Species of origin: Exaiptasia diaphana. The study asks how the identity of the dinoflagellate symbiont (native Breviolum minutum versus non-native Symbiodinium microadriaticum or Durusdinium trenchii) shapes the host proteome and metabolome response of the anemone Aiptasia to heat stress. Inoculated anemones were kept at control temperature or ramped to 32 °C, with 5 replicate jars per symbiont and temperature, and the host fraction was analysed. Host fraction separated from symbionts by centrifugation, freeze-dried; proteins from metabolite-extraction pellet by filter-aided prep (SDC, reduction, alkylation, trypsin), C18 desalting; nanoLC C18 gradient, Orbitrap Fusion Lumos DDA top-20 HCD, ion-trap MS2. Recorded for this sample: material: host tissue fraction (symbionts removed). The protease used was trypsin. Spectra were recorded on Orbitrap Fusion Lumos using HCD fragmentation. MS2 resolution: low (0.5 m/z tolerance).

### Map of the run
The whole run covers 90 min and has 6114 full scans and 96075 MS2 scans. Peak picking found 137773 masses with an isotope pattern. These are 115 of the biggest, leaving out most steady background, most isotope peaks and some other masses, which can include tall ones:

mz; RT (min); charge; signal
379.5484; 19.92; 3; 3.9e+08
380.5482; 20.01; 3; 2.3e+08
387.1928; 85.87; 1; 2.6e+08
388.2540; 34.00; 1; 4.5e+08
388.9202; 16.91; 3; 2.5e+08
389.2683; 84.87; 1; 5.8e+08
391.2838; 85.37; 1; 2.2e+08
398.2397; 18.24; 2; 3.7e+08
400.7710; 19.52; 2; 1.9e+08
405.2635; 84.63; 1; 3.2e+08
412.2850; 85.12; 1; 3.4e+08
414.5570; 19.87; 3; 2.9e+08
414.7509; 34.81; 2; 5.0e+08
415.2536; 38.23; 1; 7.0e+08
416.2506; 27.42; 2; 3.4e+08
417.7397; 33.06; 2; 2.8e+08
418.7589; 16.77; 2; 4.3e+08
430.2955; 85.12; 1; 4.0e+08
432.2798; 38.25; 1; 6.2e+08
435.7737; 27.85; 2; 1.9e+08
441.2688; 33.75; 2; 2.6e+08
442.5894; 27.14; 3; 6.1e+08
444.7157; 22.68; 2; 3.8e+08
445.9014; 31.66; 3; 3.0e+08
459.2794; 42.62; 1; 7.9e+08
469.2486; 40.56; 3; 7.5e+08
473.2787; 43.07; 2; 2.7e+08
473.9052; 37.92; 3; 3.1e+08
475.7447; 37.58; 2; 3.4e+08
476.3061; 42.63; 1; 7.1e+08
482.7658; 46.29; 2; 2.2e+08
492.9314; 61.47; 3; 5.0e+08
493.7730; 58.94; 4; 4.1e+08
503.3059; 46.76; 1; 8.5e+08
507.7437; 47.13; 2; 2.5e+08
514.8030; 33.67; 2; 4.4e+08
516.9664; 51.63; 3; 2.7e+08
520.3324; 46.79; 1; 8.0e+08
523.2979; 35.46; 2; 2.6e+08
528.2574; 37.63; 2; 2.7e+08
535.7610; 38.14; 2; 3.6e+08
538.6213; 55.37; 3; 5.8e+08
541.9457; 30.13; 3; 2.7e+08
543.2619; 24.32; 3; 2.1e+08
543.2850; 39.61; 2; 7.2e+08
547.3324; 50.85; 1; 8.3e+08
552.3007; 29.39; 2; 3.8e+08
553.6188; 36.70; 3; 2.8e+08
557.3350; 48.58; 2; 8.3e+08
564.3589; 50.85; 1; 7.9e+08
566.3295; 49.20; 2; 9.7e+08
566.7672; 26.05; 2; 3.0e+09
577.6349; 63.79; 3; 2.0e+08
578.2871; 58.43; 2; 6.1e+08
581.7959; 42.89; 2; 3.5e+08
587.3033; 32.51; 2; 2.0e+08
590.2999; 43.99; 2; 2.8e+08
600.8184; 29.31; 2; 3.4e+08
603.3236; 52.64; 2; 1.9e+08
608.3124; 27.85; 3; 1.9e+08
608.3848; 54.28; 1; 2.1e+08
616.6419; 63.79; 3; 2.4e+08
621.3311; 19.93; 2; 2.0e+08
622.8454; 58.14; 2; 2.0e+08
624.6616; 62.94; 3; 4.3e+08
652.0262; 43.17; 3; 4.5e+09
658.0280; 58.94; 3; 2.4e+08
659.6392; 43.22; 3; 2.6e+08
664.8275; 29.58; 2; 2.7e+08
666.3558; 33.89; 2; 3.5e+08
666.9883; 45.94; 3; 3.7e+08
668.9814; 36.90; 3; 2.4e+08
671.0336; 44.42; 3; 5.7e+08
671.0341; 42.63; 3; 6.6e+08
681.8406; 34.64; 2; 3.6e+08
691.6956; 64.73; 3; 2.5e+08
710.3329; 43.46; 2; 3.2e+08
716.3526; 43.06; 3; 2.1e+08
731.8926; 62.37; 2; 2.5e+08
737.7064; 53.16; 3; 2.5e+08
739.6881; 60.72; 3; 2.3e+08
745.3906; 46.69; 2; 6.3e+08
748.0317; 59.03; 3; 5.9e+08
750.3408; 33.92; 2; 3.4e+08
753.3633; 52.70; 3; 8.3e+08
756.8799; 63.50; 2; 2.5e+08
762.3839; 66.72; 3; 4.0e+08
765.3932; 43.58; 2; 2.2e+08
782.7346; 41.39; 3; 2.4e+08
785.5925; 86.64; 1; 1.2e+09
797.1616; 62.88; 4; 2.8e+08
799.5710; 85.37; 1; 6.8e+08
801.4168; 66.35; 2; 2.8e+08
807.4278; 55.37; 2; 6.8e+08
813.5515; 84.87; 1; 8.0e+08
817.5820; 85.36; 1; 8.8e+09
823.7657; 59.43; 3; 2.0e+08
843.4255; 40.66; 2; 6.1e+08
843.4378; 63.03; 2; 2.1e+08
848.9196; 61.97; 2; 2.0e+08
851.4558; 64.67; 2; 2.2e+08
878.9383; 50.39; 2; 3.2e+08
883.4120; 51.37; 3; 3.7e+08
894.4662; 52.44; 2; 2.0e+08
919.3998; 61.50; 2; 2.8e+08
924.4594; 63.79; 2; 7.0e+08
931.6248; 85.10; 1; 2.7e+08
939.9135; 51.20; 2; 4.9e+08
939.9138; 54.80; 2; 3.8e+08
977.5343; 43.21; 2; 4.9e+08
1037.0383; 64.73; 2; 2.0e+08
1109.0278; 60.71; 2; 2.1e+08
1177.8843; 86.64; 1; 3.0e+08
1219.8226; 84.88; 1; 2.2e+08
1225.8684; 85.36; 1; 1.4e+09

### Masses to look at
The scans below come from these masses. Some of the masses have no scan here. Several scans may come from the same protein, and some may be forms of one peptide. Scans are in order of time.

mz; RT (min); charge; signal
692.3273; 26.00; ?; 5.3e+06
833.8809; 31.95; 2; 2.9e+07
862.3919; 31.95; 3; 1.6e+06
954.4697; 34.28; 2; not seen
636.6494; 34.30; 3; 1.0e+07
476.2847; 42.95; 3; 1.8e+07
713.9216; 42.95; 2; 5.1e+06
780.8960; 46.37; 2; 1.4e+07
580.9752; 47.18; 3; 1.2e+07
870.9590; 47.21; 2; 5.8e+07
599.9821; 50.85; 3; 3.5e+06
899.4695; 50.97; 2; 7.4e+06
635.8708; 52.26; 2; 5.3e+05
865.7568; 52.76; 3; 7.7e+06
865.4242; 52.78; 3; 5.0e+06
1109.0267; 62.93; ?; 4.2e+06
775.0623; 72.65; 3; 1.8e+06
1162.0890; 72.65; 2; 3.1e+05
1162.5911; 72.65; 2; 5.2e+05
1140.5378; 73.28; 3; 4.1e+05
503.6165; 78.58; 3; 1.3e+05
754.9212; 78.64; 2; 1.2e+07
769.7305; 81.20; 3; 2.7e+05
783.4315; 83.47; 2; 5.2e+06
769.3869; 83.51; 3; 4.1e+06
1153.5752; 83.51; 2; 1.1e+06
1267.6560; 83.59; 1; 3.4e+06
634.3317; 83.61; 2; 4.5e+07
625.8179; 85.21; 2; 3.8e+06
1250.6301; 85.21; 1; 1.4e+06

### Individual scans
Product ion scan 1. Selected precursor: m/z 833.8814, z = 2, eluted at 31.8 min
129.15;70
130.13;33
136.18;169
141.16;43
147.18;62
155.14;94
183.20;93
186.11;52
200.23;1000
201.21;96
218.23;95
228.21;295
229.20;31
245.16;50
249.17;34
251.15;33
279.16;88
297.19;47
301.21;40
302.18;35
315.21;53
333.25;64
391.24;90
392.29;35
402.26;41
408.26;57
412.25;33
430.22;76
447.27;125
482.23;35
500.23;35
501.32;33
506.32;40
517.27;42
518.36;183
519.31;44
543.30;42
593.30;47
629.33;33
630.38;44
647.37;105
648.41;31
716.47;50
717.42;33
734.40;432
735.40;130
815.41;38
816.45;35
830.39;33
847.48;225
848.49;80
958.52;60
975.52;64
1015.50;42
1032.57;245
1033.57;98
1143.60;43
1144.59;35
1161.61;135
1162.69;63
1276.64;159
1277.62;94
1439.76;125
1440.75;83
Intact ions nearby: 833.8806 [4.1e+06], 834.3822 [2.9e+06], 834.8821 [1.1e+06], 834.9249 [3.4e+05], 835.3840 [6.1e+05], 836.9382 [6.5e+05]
Annotated peaks:
a2	200.23
y7	734.40
b2	228.21
y10	1032.57
y8	847.48
y5	518.36
Y immonium	136.18
y12	1276.64
y11	1161.61
y7 isotope	735.40
y13	1439.76
y4	447.27
y6	647.37
y10 isotope	1033.57
y2	218.23
y12 isotope	1277.62
b3	391.24
y13 isotope	1440.75
y8 isotope	848.49
y4-17	430.22
y1-18	129.15
y3	333.25
y9	975.52
y11 isotope	1162.69
y1	147.18
y9-17	958.52
y3-18	315.21
y7-18	716.47
y6-17	630.38
y5 isotope	519.31
y11-18	1143.60
y10-17	1015.50
b4	506.32
y5-18	500.23
y8-17	830.39
y6-18	629.33
y6 isotope	648.41
Assignment: NIYDEGQISEANDAK
Probability: 0.99

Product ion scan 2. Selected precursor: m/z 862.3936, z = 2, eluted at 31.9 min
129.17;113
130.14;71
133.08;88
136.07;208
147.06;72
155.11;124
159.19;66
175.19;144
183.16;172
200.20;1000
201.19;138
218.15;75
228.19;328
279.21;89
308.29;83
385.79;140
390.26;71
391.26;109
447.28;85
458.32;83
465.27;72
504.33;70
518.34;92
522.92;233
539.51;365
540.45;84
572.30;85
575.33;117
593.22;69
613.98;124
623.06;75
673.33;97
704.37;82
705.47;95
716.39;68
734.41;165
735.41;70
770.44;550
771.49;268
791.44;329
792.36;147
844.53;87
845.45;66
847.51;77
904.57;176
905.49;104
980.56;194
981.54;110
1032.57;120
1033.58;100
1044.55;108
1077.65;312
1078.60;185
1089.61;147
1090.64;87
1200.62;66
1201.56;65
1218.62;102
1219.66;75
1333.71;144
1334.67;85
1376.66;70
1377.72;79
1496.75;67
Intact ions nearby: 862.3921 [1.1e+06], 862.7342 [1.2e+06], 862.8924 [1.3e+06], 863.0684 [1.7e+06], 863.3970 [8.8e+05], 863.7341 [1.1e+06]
Compared with scan 1, the neutral mass is about 57.02 Da heavier. The peaks in common include that scan's b2, b3, y1 and y2. Shifted by that mass: that scan's y3 to 390.26, y4 to 504.33, y5 to 575.33, y6 to 704.37, y7 to 791.44.
Annotated peaks:
a2	200.20
y7	791.44
b2	228.19
Y immonium	136.07
y8	904.57
y10	1089.61
y7 isotope	792.36
y12	1333.71
y9	1032.57
y5	575.33
y1-18	129.17
b3	391.26
y8 isotope	905.49
y11	1218.62
y9 isotope	1033.58
y10 isotope	1090.64
b12	1334.67
y6	704.37
y2	218.15
y11 isotope	1219.66
y1	147.06
y3	390.26
y4	504.33
y13	1496.75
y11-18	1200.62
Assignment: NIYDEGQISEAND(+57.02)AK
Probability: 0.65
Other possibilities: NIYDEGQISE(+57.02)ANDAK 0.10; something unlisted 0.25
Positional isomers that this scan does not fully resolve.

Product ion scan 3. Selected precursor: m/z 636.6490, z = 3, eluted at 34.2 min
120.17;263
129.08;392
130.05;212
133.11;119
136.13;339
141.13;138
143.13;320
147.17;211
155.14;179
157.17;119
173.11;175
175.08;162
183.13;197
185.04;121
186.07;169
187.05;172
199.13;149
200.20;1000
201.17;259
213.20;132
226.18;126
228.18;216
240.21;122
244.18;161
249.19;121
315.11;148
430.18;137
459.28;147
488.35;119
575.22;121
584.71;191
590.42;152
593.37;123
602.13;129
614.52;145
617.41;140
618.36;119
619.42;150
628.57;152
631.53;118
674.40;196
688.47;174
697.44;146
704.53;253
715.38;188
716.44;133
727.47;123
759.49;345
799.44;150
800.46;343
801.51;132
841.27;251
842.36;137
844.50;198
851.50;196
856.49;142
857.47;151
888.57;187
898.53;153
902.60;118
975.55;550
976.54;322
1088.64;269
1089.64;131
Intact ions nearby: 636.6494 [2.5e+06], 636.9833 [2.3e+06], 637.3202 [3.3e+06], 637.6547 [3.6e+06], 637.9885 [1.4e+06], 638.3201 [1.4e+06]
Compared with scan 1, this peptide measures about 241.18 Da heavier. Recurring here: scan 1's b2 and y1. Shifted by that mass: scan 1's y2 to 459.28 (y4 here), y4 to 688.47 (y6 here), y5 to 759.49 (y7 here), y7 to 975.55 (y9 here), y8 to 1088.64 (y10 here).
Annotated peaks:
a2	200.20
y9	975.55
y1-18	129.08
y7	759.49
Y immonium	136.13
y9 isotope	976.54
y10	1088.64
y15^2	841.27
b2	228.18
y1	147.17
y8 or y16-18^2	888.57
y6	688.47
y4	459.28
y10 isotope	1089.64
b10^2	575.22
y9^2 or b4-18	488.35
Assignment: NIYDEGQISEANDAKLK
Probability: 0.99

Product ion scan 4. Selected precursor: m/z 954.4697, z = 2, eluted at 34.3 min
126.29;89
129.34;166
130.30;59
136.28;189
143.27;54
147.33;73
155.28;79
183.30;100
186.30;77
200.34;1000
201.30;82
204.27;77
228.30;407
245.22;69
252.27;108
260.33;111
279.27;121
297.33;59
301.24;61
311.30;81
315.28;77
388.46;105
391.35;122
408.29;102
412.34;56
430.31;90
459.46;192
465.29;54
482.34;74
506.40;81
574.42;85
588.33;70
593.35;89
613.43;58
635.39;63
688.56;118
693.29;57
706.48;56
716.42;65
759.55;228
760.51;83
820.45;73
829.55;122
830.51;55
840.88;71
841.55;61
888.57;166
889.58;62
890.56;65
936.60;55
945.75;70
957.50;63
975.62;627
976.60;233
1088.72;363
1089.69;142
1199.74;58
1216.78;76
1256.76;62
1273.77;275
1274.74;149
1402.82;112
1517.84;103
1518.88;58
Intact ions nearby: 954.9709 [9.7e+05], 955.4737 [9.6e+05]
The same neutral mass as scan 3, in a different charge state and at about the same time. The peaks in common include scan 3's b2, y1, y4, y6, y7, y9 and y10.
Annotated peaks:
a2	200.34
y9	975.62
b2	228.30
y10	1088.72
y12	1273.77
y9 isotope	976.60
y7	759.55
y4	459.46
Y immonium	136.28
y8	888.57
y12 isotope	1274.74
y10 isotope	1089.69
b3	391.35
y6	688.56
y13	1402.82
y2	260.33
y3	388.46
y14	1517.84
y5	574.42
y7 isotope	760.51
b4	506.40
y11	1216.78
y1	147.33
b7	820.45
prec-18^2	945.75
b5	635.39
y8 isotope	889.58
y12-17	1256.76
y14 isotope	1518.88
y11-17	1199.74
Assignment: NIYDEGQISEANDAKLK
Probability: 0.99

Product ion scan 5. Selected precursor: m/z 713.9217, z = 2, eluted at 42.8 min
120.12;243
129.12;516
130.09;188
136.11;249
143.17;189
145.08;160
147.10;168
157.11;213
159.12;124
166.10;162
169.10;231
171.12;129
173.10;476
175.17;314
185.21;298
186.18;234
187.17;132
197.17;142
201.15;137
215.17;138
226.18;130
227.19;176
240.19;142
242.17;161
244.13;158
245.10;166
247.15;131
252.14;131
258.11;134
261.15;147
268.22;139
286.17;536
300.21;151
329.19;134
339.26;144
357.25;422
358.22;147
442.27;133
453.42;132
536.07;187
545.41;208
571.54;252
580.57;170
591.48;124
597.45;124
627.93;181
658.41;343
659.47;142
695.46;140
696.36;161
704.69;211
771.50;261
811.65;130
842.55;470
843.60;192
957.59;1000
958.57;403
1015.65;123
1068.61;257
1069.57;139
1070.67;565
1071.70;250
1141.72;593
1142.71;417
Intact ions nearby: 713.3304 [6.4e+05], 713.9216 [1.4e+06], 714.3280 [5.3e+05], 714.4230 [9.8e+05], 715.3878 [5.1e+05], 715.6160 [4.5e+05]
Annotated peaks:
y8	957.59
y10	1141.72
y9	1070.67
b3	286.17
b2	173.10
y7	842.55
b4	357.25
y10 isotope	1142.71
y8 isotope	958.57
y5	658.41
y1	175.17
y6	771.50
y10^2	571.54
y9 isotope	1071.70
y1-18	157.11
y4	545.41
y7 isotope	843.60
y9^2	536.07
y11^2	627.93
a2	145.08
b4 isotope	358.22
b4-18	339.26
y5 isotope	659.47
b3-18	268.22
a4	329.19
a5	442.27
Assignment: TAIAIDAIINQKR
Probability: 0.99

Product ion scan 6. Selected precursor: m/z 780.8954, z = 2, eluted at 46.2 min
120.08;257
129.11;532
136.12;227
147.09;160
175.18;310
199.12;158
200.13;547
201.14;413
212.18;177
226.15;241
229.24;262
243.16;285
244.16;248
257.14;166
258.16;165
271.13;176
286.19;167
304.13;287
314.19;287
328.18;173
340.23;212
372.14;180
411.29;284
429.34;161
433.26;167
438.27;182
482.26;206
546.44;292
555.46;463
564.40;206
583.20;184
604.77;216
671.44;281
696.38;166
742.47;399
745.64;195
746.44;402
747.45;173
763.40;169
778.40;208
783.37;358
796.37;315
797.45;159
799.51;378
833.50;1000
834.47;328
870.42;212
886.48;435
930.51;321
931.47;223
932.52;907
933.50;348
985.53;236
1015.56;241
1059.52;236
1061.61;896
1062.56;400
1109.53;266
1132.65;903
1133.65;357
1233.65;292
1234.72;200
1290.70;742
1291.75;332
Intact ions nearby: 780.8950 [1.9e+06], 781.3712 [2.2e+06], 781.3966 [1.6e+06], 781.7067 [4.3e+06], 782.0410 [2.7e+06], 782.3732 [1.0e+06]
Annotated peaks:
y7	833.50
y8	932.52
y10	1132.65
y9	1061.61
y12	1290.70
b3	200.13
y6	746.44
y9 isotope	1062.56
y10 isotope	1133.65
y8 isotope	933.50
y12 isotope	1291.75
y7 isotope	834.47
y1	175.18
y11	1233.65
y4	546.44
y2	304.13
a4	243.16
b6-18	411.29
b12	1015.56
b7-18	482.26
y11 isotope	1234.72
y15^2	745.64
b4	271.13
b5	328.18
y6 isotope	747.45
y3	433.26
y2-18	286.19
b6	429.34
Assignment: AAGAGTAEVSSILEER
Probability: 0.99

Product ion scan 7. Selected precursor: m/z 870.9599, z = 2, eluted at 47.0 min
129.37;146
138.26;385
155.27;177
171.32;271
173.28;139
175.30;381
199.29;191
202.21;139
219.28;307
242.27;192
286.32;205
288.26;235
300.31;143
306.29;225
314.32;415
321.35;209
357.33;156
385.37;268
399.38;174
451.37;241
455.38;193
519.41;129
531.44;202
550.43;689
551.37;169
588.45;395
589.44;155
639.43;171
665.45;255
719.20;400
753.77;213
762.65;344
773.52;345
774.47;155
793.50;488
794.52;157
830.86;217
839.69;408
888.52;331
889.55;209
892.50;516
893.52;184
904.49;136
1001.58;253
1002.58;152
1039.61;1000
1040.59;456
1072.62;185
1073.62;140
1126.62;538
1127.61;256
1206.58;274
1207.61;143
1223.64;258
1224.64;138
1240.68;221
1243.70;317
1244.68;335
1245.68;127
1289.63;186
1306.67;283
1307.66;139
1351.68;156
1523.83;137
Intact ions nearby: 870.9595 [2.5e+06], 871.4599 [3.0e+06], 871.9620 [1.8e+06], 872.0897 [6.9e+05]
Annotated peaks:
b3	314.32
y6	588.45
y8	773.52
y9	888.52
y13	1243.70
a2	171.32
b4	385.37
y10	1001.58
y9 isotope	889.55
y3	321.35
a3	286.32
y5	531.44
b2	199.29
y11	1072.62
a4	357.33
y8 isotope	774.47
y6 isotope	589.44
y10 isotope	1002.58
y11 isotope	1073.62
Assignment: VVDALGNAIDGQGPISSK
Probability: 0.99

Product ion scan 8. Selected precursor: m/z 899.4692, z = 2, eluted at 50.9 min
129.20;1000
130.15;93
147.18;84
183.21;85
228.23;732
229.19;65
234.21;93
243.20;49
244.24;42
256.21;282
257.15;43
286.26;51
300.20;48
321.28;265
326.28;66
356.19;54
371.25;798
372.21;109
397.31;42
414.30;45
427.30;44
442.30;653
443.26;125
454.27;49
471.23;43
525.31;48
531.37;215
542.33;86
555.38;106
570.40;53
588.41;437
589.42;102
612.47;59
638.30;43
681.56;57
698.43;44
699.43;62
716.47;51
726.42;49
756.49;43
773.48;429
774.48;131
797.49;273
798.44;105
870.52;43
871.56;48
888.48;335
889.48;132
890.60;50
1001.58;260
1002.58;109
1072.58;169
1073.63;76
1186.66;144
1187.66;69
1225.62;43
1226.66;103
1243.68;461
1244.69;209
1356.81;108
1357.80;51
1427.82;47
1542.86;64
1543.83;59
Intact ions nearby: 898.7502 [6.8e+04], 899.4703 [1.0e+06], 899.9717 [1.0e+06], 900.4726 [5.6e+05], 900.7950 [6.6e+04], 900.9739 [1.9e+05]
Compared with scan 7, the neutral mass is about 57.02 Da heavier. Recurring here: that scan's y3, y5, y6, y8, y9, y10, y11 and y13. Shifted by that mass: that scan's b2 to 256.21, b3 to 371.25, b4 to 442.30.
Annotated peaks:
a1	129.20
b3	371.25
a2	228.23
b4	442.30
y13	1243.68
y6	588.41
y8	773.48
y9	888.48
b2	256.21
b8	797.49
y3	321.28
y10	1001.58
y5	531.37
y13 isotope	1244.69
y11	1072.58
y12	1186.66
y9 isotope	889.48
y8 isotope	774.48
b4 isotope	443.26
b3 isotope	372.21
y10 isotope	1002.58
y14	1356.81
b5	555.38
b8 isotope	798.44
y13-17	1226.66
y6 isotope	589.42
y2	234.21
y1	147.18
y11 isotope	1073.63
y12 isotope	1187.66
y16	1542.86
y7-17	699.43
y16 isotope	1543.83
b6	612.47
y6-18	570.40
y7	716.47
y14 isotope	1357.80
b7	726.42
y9-17	871.56
y15	1427.82
a4	414.30
y13-18	1225.62
y9-18	870.52
y8-17	756.49
Assignment: (+57.02)-VVDALGNAIDGQGPISSK
Probability: 0.75
Other possibilities: something unlisted 0.25

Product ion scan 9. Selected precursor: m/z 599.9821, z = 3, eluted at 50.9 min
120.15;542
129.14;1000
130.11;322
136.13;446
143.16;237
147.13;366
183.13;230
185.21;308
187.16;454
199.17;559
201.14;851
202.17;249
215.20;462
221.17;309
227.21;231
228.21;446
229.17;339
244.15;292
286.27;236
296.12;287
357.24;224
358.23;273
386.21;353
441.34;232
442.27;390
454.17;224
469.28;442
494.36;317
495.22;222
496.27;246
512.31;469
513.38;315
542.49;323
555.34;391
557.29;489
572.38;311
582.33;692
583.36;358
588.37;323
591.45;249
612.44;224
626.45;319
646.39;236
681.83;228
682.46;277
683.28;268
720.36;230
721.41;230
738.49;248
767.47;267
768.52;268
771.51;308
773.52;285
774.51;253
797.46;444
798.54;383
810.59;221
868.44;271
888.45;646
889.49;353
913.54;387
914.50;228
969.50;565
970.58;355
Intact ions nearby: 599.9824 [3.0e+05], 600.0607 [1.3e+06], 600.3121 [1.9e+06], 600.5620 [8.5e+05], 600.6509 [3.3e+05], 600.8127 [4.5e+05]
Annotated peaks:
a1 or y1-18	129.14
y9	888.45
a2	228.21
b8	797.46
b5	555.34
b4	442.27
y1	147.13
y9 isotope	889.49
y6	588.37
y8	773.52
b6	612.44
Assignment: (+57.02)-VVDALGNAIDGQGPISSK
Probability: 0.45
Other possibilities: VVD(+57.02)ALGNAIDGQGPISSK 0.25; something unlisted 0.30
Positional isomers that this scan does not fully resolve.

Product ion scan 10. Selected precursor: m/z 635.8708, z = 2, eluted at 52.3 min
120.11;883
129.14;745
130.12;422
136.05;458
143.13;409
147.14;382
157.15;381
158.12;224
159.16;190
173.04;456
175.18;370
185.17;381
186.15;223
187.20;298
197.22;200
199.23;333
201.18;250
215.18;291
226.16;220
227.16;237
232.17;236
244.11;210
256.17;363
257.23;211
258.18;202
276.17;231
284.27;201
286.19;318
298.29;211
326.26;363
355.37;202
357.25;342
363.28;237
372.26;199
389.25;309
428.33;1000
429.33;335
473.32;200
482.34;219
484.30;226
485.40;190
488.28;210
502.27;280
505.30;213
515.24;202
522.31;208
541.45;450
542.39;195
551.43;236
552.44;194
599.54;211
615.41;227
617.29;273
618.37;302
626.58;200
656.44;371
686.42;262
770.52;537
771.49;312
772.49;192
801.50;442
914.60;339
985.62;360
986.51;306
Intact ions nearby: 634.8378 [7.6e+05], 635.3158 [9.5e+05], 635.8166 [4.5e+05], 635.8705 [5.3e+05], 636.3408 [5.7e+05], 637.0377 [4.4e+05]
Compared with scan 5, the neutral mass is about 156.10 Da lighter. Shared peaks include that scan's b2, b3 and b4. Moved by the same mass: scan 5's y4 to 389.25 (y3 here), y5 to 502.27 (y4 here), y6 to 615.41 (y5 here), y7 to 686.42 (y6 here), y8 to 801.50 (y7 here).
Annotated peaks:
y1-18	129.14
b2	173.04
y7	801.50
y1	147.14
b7	656.44
y9	985.62
b4	357.25
y8	914.60
b3	286.19
y3	389.25
y4	502.27
y6	686.42
y5	615.41
y4-18	484.30
y3-17	372.26
Assignment: TAIAIDAIINQK
Probability: 0.99

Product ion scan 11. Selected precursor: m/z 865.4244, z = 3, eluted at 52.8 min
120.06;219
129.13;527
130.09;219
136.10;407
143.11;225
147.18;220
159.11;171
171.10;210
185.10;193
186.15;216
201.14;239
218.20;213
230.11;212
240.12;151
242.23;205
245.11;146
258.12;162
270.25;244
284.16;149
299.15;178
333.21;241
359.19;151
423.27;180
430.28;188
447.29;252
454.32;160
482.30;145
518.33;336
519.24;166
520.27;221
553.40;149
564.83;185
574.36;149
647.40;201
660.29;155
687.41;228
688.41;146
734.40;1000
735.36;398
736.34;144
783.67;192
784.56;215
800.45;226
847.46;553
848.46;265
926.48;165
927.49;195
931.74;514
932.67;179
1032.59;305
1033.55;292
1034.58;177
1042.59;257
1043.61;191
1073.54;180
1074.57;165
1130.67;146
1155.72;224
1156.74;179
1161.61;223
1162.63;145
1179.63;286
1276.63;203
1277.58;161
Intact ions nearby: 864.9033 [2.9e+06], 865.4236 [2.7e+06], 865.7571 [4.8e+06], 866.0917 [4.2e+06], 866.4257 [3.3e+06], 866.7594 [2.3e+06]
Relative to scan 1, the neutral mass is about 927.50 Da heavier. Shared peaks include scan 1's y4, y5, y6, y7, y8, y10, y11 and y12. Shifted by that mass: scan 1's b2 to 1155.72 (b10 here).
Annotated peaks:
y7	734.40
y8	847.46
y1-18	129.13
Y immonium	136.10
y7 isotope	735.36
y5	518.33
y10	1032.59
y8 isotope	848.46
b9	1042.59
y4	447.29
y3	333.21
y2-17	201.14
b6	687.41
b7	800.45
b10	1155.72
y11	1161.61
y1	147.18
y2	218.20
b2-18	171.10
y12	1276.63
y6	647.40
b9 isotope	1043.61
y4-17	430.28
b10 isotope	1156.74
b3-18	299.15
y12 isotope	1277.58
b5	574.36
y20-18^2	1130.67
y11 isotope	1162.63
Assignment: STQQELLKNIYDEGQISEANDAK
Probability: 0.99

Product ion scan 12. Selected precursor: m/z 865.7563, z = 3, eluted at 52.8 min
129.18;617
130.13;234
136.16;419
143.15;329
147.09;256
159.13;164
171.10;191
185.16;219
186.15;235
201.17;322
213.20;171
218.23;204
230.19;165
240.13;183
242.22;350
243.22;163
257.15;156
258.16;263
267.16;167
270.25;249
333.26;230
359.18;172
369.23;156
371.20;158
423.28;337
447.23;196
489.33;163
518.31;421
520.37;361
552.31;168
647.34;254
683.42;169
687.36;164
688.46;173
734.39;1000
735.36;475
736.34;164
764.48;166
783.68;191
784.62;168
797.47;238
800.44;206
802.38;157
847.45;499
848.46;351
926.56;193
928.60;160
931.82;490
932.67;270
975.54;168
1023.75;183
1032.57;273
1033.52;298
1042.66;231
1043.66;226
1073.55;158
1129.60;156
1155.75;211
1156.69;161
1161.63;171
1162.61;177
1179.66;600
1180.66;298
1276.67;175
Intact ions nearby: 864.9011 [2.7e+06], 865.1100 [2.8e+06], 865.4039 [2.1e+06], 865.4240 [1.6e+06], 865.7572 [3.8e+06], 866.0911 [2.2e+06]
Annotated peaks:
y7	734.39
y1-18	129.18
y8	847.45
y7 isotope	735.36
y5	518.31
Y immonium	136.16
y8 isotope	848.46
y2-17	201.17
y10	1032.57
y1	147.09
y6	647.34
b9	1042.66
y3	333.26
b10	1155.75
b7	800.44
y2	218.23
y4	447.23
b2-18	171.10
y12	1276.67
y11	1161.63
y9	975.54
b6	687.36
b10 isotope	1156.69
b8	928.60
Assignment: STQQELLKNIYDEGQISEANDAK via the M+1 peak
Probability: 0.98

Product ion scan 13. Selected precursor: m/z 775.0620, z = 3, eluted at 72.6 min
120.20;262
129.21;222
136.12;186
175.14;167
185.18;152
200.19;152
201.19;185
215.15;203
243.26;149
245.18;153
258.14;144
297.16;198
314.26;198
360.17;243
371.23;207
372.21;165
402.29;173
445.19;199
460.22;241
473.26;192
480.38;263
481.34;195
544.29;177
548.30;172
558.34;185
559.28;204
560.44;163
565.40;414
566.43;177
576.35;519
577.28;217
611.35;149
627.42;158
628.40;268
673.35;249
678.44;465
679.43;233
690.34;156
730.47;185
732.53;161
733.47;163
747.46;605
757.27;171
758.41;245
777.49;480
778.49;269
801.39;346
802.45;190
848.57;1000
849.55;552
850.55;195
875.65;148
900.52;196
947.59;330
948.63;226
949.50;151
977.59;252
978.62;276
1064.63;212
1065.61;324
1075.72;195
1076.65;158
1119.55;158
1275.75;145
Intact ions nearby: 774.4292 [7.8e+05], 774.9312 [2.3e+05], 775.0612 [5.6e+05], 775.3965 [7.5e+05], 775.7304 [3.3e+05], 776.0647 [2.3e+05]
Annotated peaks:
y8	848.57
y8 isotope	849.55
b5	576.35
y7	777.49
y6	678.44
y5	565.40
y9	947.59
y7 isotope	778.49
b6	673.35
b4-17	460.22
y6 isotope	679.43
y9 isotope	948.63
b5 isotope	577.28
b5-17	559.28
b3-17	297.16
b3 or y3-17	314.26
y10	1075.72
Y immonium	136.12
b5-18	558.34
y5 isotope	566.43
y4	402.29
y5-17 or a5	548.30
y1	175.14
y10 isotope	1076.65
b10	1119.55
y12	1275.75
Assignment: QGQYVPM(+15.99)DIAEQVAVIYAGVR
Probability: 0.99

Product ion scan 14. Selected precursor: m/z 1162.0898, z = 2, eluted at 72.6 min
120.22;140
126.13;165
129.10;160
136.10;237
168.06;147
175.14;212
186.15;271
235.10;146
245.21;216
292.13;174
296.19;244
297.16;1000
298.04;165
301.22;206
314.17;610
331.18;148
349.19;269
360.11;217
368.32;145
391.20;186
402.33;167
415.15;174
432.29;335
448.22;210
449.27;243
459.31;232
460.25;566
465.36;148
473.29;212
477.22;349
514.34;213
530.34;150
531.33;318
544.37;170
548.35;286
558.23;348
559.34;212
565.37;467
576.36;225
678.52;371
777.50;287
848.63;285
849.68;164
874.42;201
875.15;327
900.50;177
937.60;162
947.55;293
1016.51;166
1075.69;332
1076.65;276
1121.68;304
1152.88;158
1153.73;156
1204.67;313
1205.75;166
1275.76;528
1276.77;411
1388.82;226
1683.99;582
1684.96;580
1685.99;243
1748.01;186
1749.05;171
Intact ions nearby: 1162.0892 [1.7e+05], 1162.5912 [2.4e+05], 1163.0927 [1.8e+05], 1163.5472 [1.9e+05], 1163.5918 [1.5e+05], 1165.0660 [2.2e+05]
The same neutral mass as scan 13, in a different charge state and at about the same time. The peaks in common include that scan's y4, y5, y6, y7, y8, y9, y10 and y12.
Annotated peaks:
b3-17	297.16
b3	314.17
b4-17	460.25
y12	1275.76
y5	565.37
y12 isotope	1276.77
y6	678.52
b4	477.22
b5-18	558.23
y10	1075.69
y11	1204.67
y9	947.55
y7	777.50
a5 or y5-17	548.35
y8	848.63
y10 isotope	1076.65
b2	186.15
b3-18	296.19
a4	449.27
Y immonium	136.10
b4-18	459.31
y13	1388.82
b5	576.36
y1	175.14
y16^2	874.42
y16	1748.01
y16 isotope	1749.05
y4	402.33
y11 isotope	1205.75
y8 isotope	849.68
y3	331.18
b2-18	168.06
Assignment: QGQYVPM(+15.99)DIAEQVAVIYAGVR
Probability: 0.99

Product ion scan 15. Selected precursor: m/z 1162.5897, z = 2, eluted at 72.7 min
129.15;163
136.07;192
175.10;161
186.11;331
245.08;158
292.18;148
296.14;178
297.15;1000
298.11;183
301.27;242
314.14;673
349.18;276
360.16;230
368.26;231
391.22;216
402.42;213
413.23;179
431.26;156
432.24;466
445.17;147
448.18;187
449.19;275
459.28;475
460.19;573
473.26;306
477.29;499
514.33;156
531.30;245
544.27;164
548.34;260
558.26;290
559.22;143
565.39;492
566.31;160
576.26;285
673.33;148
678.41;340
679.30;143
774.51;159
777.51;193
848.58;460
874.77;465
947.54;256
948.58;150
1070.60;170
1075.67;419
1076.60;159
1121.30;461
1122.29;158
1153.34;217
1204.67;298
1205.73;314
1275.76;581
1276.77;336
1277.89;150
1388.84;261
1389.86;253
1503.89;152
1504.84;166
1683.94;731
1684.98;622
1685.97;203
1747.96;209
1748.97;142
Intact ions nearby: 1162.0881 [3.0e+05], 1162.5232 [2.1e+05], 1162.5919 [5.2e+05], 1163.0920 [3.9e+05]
Annotated peaks:
b3-17	297.15
b3	314.14
y12	1275.76
b4-17	460.19
b4	477.29
y5	565.39
b4-18	459.28
y16^2	874.77
y8	848.58
y10	1075.67
y6	678.41
y12 isotope	1276.77
b2	186.11
y11	1204.67
b5-18	558.26
b5	576.26
a4	449.19
y13	1388.84
a5 or y5-17	548.34
y9	947.54
y13 isotope	1389.86
prec-18^2	1153.34
y4	402.42
y16	1747.96
y7	777.51
Y immonium	136.07
b3-18	296.14
y14 isotope	1504.84
y1	175.10
y5 isotope	566.31
y10 isotope	1076.60
y14	1503.89
y9 isotope	948.58
b6	673.33
y6 isotope	679.30
y16 isotope	1748.97
Assignment: QGQYVPM(+15.99)DIAEQVAVIYAGVR via the M+1 peak
Probability: 0.99

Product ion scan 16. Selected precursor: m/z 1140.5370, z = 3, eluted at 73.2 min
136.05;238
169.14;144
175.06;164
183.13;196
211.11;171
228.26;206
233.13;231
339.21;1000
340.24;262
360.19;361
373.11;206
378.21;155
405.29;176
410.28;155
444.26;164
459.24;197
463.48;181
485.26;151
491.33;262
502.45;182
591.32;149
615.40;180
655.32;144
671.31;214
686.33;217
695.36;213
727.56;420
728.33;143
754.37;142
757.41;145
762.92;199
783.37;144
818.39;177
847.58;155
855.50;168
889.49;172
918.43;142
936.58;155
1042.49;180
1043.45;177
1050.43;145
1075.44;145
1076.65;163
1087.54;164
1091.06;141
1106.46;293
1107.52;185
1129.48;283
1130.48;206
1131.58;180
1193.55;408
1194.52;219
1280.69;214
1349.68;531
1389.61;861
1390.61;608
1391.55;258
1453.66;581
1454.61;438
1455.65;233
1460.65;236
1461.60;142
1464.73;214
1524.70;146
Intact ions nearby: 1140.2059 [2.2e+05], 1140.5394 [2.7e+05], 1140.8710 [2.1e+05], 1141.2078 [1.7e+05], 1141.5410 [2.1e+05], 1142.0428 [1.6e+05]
Annotated peaks:
b6^2	339.21
y12	1453.66
y12 isotope	1454.61
y12^2	727.56
y10	1193.55
b3-18	360.19
y9	1106.46
b4	491.33
Y immonium	136.05
y10 isotope	1194.52
y27^2	1464.73
b13	1280.69
y5	671.31
y13^2	762.92
y9 isotope	1107.52
y6	818.39
y7	889.49
y1	175.06
b8-18	847.58
b3	378.21
b9	936.58
y3	485.26
y13	1524.70
Assignment: YTIIVSSTASDAAPLQYLAPYSGC(+57.02)AM(+15.99)GEYFR via the M+1 peak
Probability: 0.90

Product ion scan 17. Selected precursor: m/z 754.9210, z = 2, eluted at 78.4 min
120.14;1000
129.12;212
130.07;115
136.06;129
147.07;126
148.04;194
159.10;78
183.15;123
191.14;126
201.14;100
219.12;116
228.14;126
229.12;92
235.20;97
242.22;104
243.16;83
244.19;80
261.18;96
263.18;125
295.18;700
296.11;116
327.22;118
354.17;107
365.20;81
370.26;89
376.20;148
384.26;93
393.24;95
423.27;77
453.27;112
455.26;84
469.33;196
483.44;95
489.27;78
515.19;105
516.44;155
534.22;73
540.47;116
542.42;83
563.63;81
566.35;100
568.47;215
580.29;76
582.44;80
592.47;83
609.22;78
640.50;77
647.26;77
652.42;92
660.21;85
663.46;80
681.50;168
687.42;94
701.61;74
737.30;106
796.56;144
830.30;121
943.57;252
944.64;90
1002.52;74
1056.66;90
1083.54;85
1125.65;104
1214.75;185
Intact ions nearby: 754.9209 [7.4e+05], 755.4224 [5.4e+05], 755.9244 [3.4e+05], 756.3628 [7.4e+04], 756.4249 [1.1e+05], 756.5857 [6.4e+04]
Annotated peaks:
F immonium	120.14
y2	295.18
b8	943.57
b5	568.47
b4	469.33
y1	148.04
b11	1214.75
b6	681.50
b7	796.56
a5	540.47
y4	453.27
b2	242.22
b10-18	1125.65
y5	566.35
b8 isotope	944.64
b9	1056.66
b3	370.26
b6-18	663.46
Assignment: LKQVVIDFLSAFE
Probability: 0.99

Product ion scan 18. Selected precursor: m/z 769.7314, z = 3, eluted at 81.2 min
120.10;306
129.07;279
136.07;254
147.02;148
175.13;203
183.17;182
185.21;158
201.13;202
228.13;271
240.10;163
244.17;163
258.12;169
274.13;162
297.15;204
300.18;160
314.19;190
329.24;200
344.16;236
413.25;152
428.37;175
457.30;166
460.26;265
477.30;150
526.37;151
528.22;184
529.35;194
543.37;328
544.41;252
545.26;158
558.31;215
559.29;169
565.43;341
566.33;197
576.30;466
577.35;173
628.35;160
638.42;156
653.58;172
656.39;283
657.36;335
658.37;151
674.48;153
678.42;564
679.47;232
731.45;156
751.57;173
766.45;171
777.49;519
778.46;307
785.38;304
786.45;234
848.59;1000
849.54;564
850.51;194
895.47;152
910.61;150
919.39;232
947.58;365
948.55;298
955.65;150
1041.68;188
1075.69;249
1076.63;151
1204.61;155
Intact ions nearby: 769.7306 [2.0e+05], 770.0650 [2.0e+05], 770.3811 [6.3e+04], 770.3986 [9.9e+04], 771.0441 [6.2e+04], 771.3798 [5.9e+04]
Against scan 13, this peptide measures about 15.99 Da lighter. The peaks in common include that scan's b5, y1, y5, y6, y7, y8, y9 and y10.
Annotated peaks:
y8	848.59
y8 isotope	849.54
y6	678.42
y7	777.49
b5	576.30
y9	947.58
y5	565.43
b10-18^2	543.37
y7 isotope	778.46
b4-17 or b8^2	460.26
Y immonium	136.07
y10	1075.69
y6 isotope	679.47
b8	919.39
b5-18	558.31
b3-17	297.15
y1	175.13
b3	314.19
b5 isotope	577.35
y2	274.13
y12^2	638.42
y11	1204.61
y10 isotope	1076.63
b4	477.30
Assignment: QGQYVPMDIAEQVAVIYAGVR
Probability: 0.99

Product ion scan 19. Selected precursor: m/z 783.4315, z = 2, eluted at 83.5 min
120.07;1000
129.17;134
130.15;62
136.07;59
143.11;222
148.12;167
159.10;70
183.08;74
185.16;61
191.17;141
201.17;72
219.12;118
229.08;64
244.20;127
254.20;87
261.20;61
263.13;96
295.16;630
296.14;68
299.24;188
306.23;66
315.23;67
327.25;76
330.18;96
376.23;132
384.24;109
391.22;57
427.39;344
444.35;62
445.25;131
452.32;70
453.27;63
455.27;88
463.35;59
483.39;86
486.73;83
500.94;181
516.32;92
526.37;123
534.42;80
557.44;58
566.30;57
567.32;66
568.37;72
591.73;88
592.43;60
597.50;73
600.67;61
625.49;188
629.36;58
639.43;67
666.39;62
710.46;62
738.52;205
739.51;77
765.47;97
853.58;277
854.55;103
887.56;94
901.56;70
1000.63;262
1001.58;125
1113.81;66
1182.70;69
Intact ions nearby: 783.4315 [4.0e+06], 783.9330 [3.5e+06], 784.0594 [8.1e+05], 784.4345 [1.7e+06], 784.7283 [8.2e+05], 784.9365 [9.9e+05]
Relative to scan 17, this peptide measures about 57.02 Da heavier. Recurring here: scan 17's y1, y2, y4 and y5. Shifted by that mass: scan 17's b2 to 299.24, b3 to 427.39, b4 to 526.37, b5 to 625.49, b6 to 738.52.
Annotated peaks:
F immonium	120.07
y2	295.16
b3	427.39
b7	853.58
b8	1000.63
a1	143.11
b6	738.52
b2	299.24
b5	625.49
b8^2	500.94
y1	148.12
b8 isotope	1001.58
b4	526.37
b7 isotope	854.55
b6 isotope	739.51
a5	597.50
b10-18	1182.70
b9	1113.81
y4	453.27
y5	566.30
Assignment: (+57.02)-LKQVVIDFLSAFE
Probability: 0.70
Other possibilities: something unlisted 0.30

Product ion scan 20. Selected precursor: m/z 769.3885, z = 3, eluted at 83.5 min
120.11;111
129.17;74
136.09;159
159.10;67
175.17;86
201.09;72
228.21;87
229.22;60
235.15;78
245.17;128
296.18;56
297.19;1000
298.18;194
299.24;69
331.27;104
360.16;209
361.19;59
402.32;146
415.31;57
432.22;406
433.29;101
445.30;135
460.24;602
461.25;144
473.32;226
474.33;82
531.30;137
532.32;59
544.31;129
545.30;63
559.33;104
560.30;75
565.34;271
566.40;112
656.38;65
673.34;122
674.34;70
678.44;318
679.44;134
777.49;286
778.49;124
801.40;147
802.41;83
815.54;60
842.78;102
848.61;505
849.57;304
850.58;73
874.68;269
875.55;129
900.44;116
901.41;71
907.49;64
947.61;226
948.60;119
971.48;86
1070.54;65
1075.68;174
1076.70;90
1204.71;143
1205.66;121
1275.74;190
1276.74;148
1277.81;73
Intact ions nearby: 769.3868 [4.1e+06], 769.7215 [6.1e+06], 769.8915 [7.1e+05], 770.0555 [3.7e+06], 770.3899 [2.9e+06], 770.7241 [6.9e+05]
Relative to scan 13, this peptide measures about 17.02 Da lighter. Shared peaks include that scan's y4, y5, y6, y7, y8, y9, y10 and y12. Moved by the same mass: that scan's b5 to 559.33, b6 to 656.38.
Annotated peaks:
b3	297.19
b4	460.24
y8	848.61
a4	432.22
y6	678.44
y8 isotope	849.57
y7	777.49
y5	565.34
y16^2	874.68
y9	947.61
y12	1275.74
y10	1075.68
Y immonium	136.09
y12 isotope	1276.74
y4	402.32
b4 isotope	461.25
y11	1204.71
a5	531.30
y6 isotope	679.44
y7 isotope	778.49
y11 isotope	1205.66
y9 isotope	948.60
b8-18	900.44
y5 isotope	566.40
y3	331.27
b5	559.33
y10 isotope	1076.70
y1	175.17
b6	656.38
Assignment: (-17.03)-QGQYVPM(+15.99)DIAEQVAVIYAGVR
Probability: 0.99

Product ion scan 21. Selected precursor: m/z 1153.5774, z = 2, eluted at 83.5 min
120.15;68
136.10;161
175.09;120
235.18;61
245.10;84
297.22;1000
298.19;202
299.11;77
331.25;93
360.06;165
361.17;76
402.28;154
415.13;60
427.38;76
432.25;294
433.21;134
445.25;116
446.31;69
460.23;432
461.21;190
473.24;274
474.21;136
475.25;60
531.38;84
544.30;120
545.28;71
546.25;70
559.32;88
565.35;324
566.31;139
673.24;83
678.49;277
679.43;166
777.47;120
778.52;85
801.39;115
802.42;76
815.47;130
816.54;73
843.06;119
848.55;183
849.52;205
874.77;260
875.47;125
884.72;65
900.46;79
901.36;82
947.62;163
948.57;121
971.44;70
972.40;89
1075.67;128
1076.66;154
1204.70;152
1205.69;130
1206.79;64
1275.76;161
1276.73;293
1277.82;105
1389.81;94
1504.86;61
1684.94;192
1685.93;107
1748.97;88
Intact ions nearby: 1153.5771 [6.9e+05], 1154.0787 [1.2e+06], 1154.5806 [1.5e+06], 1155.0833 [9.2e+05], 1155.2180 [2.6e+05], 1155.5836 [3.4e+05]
The same neutral mass as scan 20, at another charge and at about the same time. The peaks in common include scan 20's y6, y7, y8, y9, y10, y11, y12 and y16^2.
Annotated peaks:
b3	297.22
b4	460.23
y5	565.35
a4	432.25
y6	678.49
y16^2	874.77
y8	848.55
y9	947.62
Y immonium	136.10
y12	1275.76
y4	402.28
y11	1204.70
y5 isotope	566.31
y11 isotope	1205.69
y10	1075.67
y9 isotope	948.57
y7	777.47
y1	175.09
y3	331.25
b5	559.32
a5	531.38
b8-17	901.36
b8-18	900.46
Assignment: (-17.03)-QGQYVPM(+15.99)DIAEQVAVIYAGVR
Probability: 0.99

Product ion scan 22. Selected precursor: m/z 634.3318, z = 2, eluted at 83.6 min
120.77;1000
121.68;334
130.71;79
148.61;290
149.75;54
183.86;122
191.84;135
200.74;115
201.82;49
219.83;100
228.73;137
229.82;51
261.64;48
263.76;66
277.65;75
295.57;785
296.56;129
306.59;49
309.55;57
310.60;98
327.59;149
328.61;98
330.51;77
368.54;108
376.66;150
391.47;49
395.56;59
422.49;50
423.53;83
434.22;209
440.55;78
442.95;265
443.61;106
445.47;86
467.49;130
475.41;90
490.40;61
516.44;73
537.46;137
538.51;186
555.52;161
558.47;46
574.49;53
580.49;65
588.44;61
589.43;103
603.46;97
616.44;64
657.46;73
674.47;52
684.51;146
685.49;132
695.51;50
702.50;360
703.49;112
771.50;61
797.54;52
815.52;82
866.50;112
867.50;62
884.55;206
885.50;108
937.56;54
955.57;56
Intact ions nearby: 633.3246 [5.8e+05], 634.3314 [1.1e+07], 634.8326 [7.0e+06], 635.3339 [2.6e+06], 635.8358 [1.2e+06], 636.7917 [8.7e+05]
Compared with scan 17, the neutral mass is about 241.18 Da lighter. The peaks in common include scan 17's y2. Shifted by that mass: scan 17's b5 to 327.59 (b3 here), b6 to 440.55 (b4 here), b7 to 555.52 (b5 here), b8 to 702.50 (b6 here), b9 to 815.52 (b7 here).
Annotated peaks:
y2	295.57
b6	702.50
b5-17	538.51
b5	555.52
b3	327.59
b6-18	684.51
b5-18	537.46
b6 isotope	703.49
b3-17	310.60
b4-17	423.53
b7	815.52
b4	440.55
b3-18	309.55
y6-18	695.51
b4-18	422.49
Assignment: QVVIDFLSAFE
Probability: 0.99

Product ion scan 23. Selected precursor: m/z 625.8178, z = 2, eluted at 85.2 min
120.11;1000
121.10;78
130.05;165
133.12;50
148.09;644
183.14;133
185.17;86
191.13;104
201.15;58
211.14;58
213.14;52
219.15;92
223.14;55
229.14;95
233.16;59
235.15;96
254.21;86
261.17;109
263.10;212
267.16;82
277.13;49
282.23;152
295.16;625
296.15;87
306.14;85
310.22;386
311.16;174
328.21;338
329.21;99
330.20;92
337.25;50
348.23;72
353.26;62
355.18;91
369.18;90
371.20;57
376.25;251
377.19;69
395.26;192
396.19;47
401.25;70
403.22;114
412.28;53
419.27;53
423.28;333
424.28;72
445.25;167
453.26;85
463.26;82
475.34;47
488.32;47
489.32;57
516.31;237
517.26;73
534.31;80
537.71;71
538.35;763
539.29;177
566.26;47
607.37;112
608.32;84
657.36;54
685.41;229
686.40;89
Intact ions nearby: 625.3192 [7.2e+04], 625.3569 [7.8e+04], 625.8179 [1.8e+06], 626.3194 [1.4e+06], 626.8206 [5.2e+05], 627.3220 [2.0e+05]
Relative to scan 22, the neutral mass is about 17.03 Da lighter. Shared peaks include that scan's y2. Shifted by that mass: scan 22's b3 to 310.22, b4 to 423.28, b5 to 538.35, b6 to 685.41.
Annotated peaks:
F immonium	120.11
b5	538.35
y1	148.09
y2	295.16
b3	310.22
b4	423.28
b6	685.41
a4	395.26
b5 isotope	539.29
y1-18	130.05
a3	282.23
a2	183.14
b6 isotope	686.40
y4	453.26
b4 isotope	424.28
y3-18	348.23
b2	211.14
a6	657.36
y2-18	277.13
y5	566.26
Assignment: (-17.03)-QVVIDFLSAFE
Probability: 0.99

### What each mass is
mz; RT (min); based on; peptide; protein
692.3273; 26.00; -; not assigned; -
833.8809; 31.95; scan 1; NIYDEGQISEANDAK; ATP synthase subunit alpha (A0A913X1G2)
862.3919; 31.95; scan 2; NIYDEGQISEAND(+57.02)AK (uncertain); ATP synthase subunit alpha (A0A913X1G2), if the peptide is right
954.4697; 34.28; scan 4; NIYDEGQISEANDAKLK; ATP synthase subunit alpha (A0A913X1G2)
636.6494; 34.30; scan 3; NIYDEGQISEANDAKLK; ATP synthase subunit alpha (A0A913X1G2)
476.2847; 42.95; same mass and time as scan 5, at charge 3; TAIAIDAIINQKR; ATP synthase subunit alpha (A0A913X1G2)
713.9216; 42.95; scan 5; TAIAIDAIINQKR; ATP synthase subunit alpha (A0A913X1G2)
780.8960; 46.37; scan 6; AAGAGTAEVSSILEER; ATP synthase subunit alpha (A0A913X1G2)
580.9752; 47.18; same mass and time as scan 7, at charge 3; VVDALGNAIDGQGPISSK; ATP synthase subunit alpha (A0A913X1G2)
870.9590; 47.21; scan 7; VVDALGNAIDGQGPISSK; ATP synthase subunit alpha (A0A913X1G2)
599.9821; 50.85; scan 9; (+57.02)-VVDALGNAIDGQGPISSK (only a guess); ATP synthase subunit alpha (A0A913X1G2), if the peptide is right
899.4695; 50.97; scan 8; (+57.02)-VVDALGNAIDGQGPISSK (uncertain); ATP synthase subunit alpha (A0A913X1G2), if the peptide is right
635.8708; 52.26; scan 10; TAIAIDAIINQK; ATP synthase subunit alpha (A0A913X1G2)
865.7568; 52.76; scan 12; STQQELLKNIYDEGQISEANDAK via the M+1 peak; ATP synthase subunit alpha (A0A913X1G2)
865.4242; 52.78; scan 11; STQQELLKNIYDEGQISEANDAK; ATP synthase subunit alpha (A0A913X1G2)
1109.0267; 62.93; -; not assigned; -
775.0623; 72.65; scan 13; QGQYVPM(+15.99)DIAEQVAVIYAGVR; ATP synthase subunit alpha (A0A913X1G2)
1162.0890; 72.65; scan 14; QGQYVPM(+15.99)DIAEQVAVIYAGVR; ATP synthase subunit alpha (A0A913X1G2)
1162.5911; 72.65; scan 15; QGQYVPM(+15.99)DIAEQVAVIYAGVR via the M+1 peak; ATP synthase subunit alpha (A0A913X1G2)
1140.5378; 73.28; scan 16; YTIIVSSTASDAAPLQYLAPYSGC(+57.02)AM(+15.99)GEYFR via the M+1 peak; ATP synthase subunit alpha (A0A913X1G2)
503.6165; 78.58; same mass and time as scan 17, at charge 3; LKQVVIDFLSAFE; ATP synthase subunit alpha (A0A913X1G2)
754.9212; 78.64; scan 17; LKQVVIDFLSAFE; ATP synthase subunit alpha (A0A913X1G2)
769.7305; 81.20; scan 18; QGQYVPMDIAEQVAVIYAGVR; ATP synthase subunit alpha (A0A913X1G2)
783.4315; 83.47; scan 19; (+57.02)-LKQVVIDFLSAFE (uncertain); ATP synthase subunit alpha (A0A913X1G2), if the peptide is right
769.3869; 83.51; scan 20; (-17.03)-QGQYVPM(+15.99)DIAEQVAVIYAGVR; ATP synthase subunit alpha (A0A913X1G2)
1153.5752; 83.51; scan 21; (-17.03)-QGQYVPM(+15.99)DIAEQVAVIYAGVR; ATP synthase subunit alpha (A0A913X1G2)
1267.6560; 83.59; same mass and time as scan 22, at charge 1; QVVIDFLSAFE; ATP synthase subunit alpha (A0A913X1G2)
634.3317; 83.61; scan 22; QVVIDFLSAFE; ATP synthase subunit alpha (A0A913X1G2)
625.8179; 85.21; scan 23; (-17.03)-QVVIDFLSAFE; ATP synthase subunit alpha (A0A913X1G2)
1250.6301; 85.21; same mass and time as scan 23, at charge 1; (-17.03)-QVVIDFLSAFE; ATP synthase subunit alpha (A0A913X1G2)

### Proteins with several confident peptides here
- Scans 1, 3, 4, 5, 6, 7, 10, 11, 12, 13, 14, 15, 16, 17, 18, 20, 21, 22 and 23: 11 peptides of ATP synthase subunit alpha (A0A913X1G2). These scans cover residues 45-60, 152-169, 221-233, 273-303, 475-495 and 519-554 of its 554 residues. Scans 2, 8, 9 and 19 may belong here too.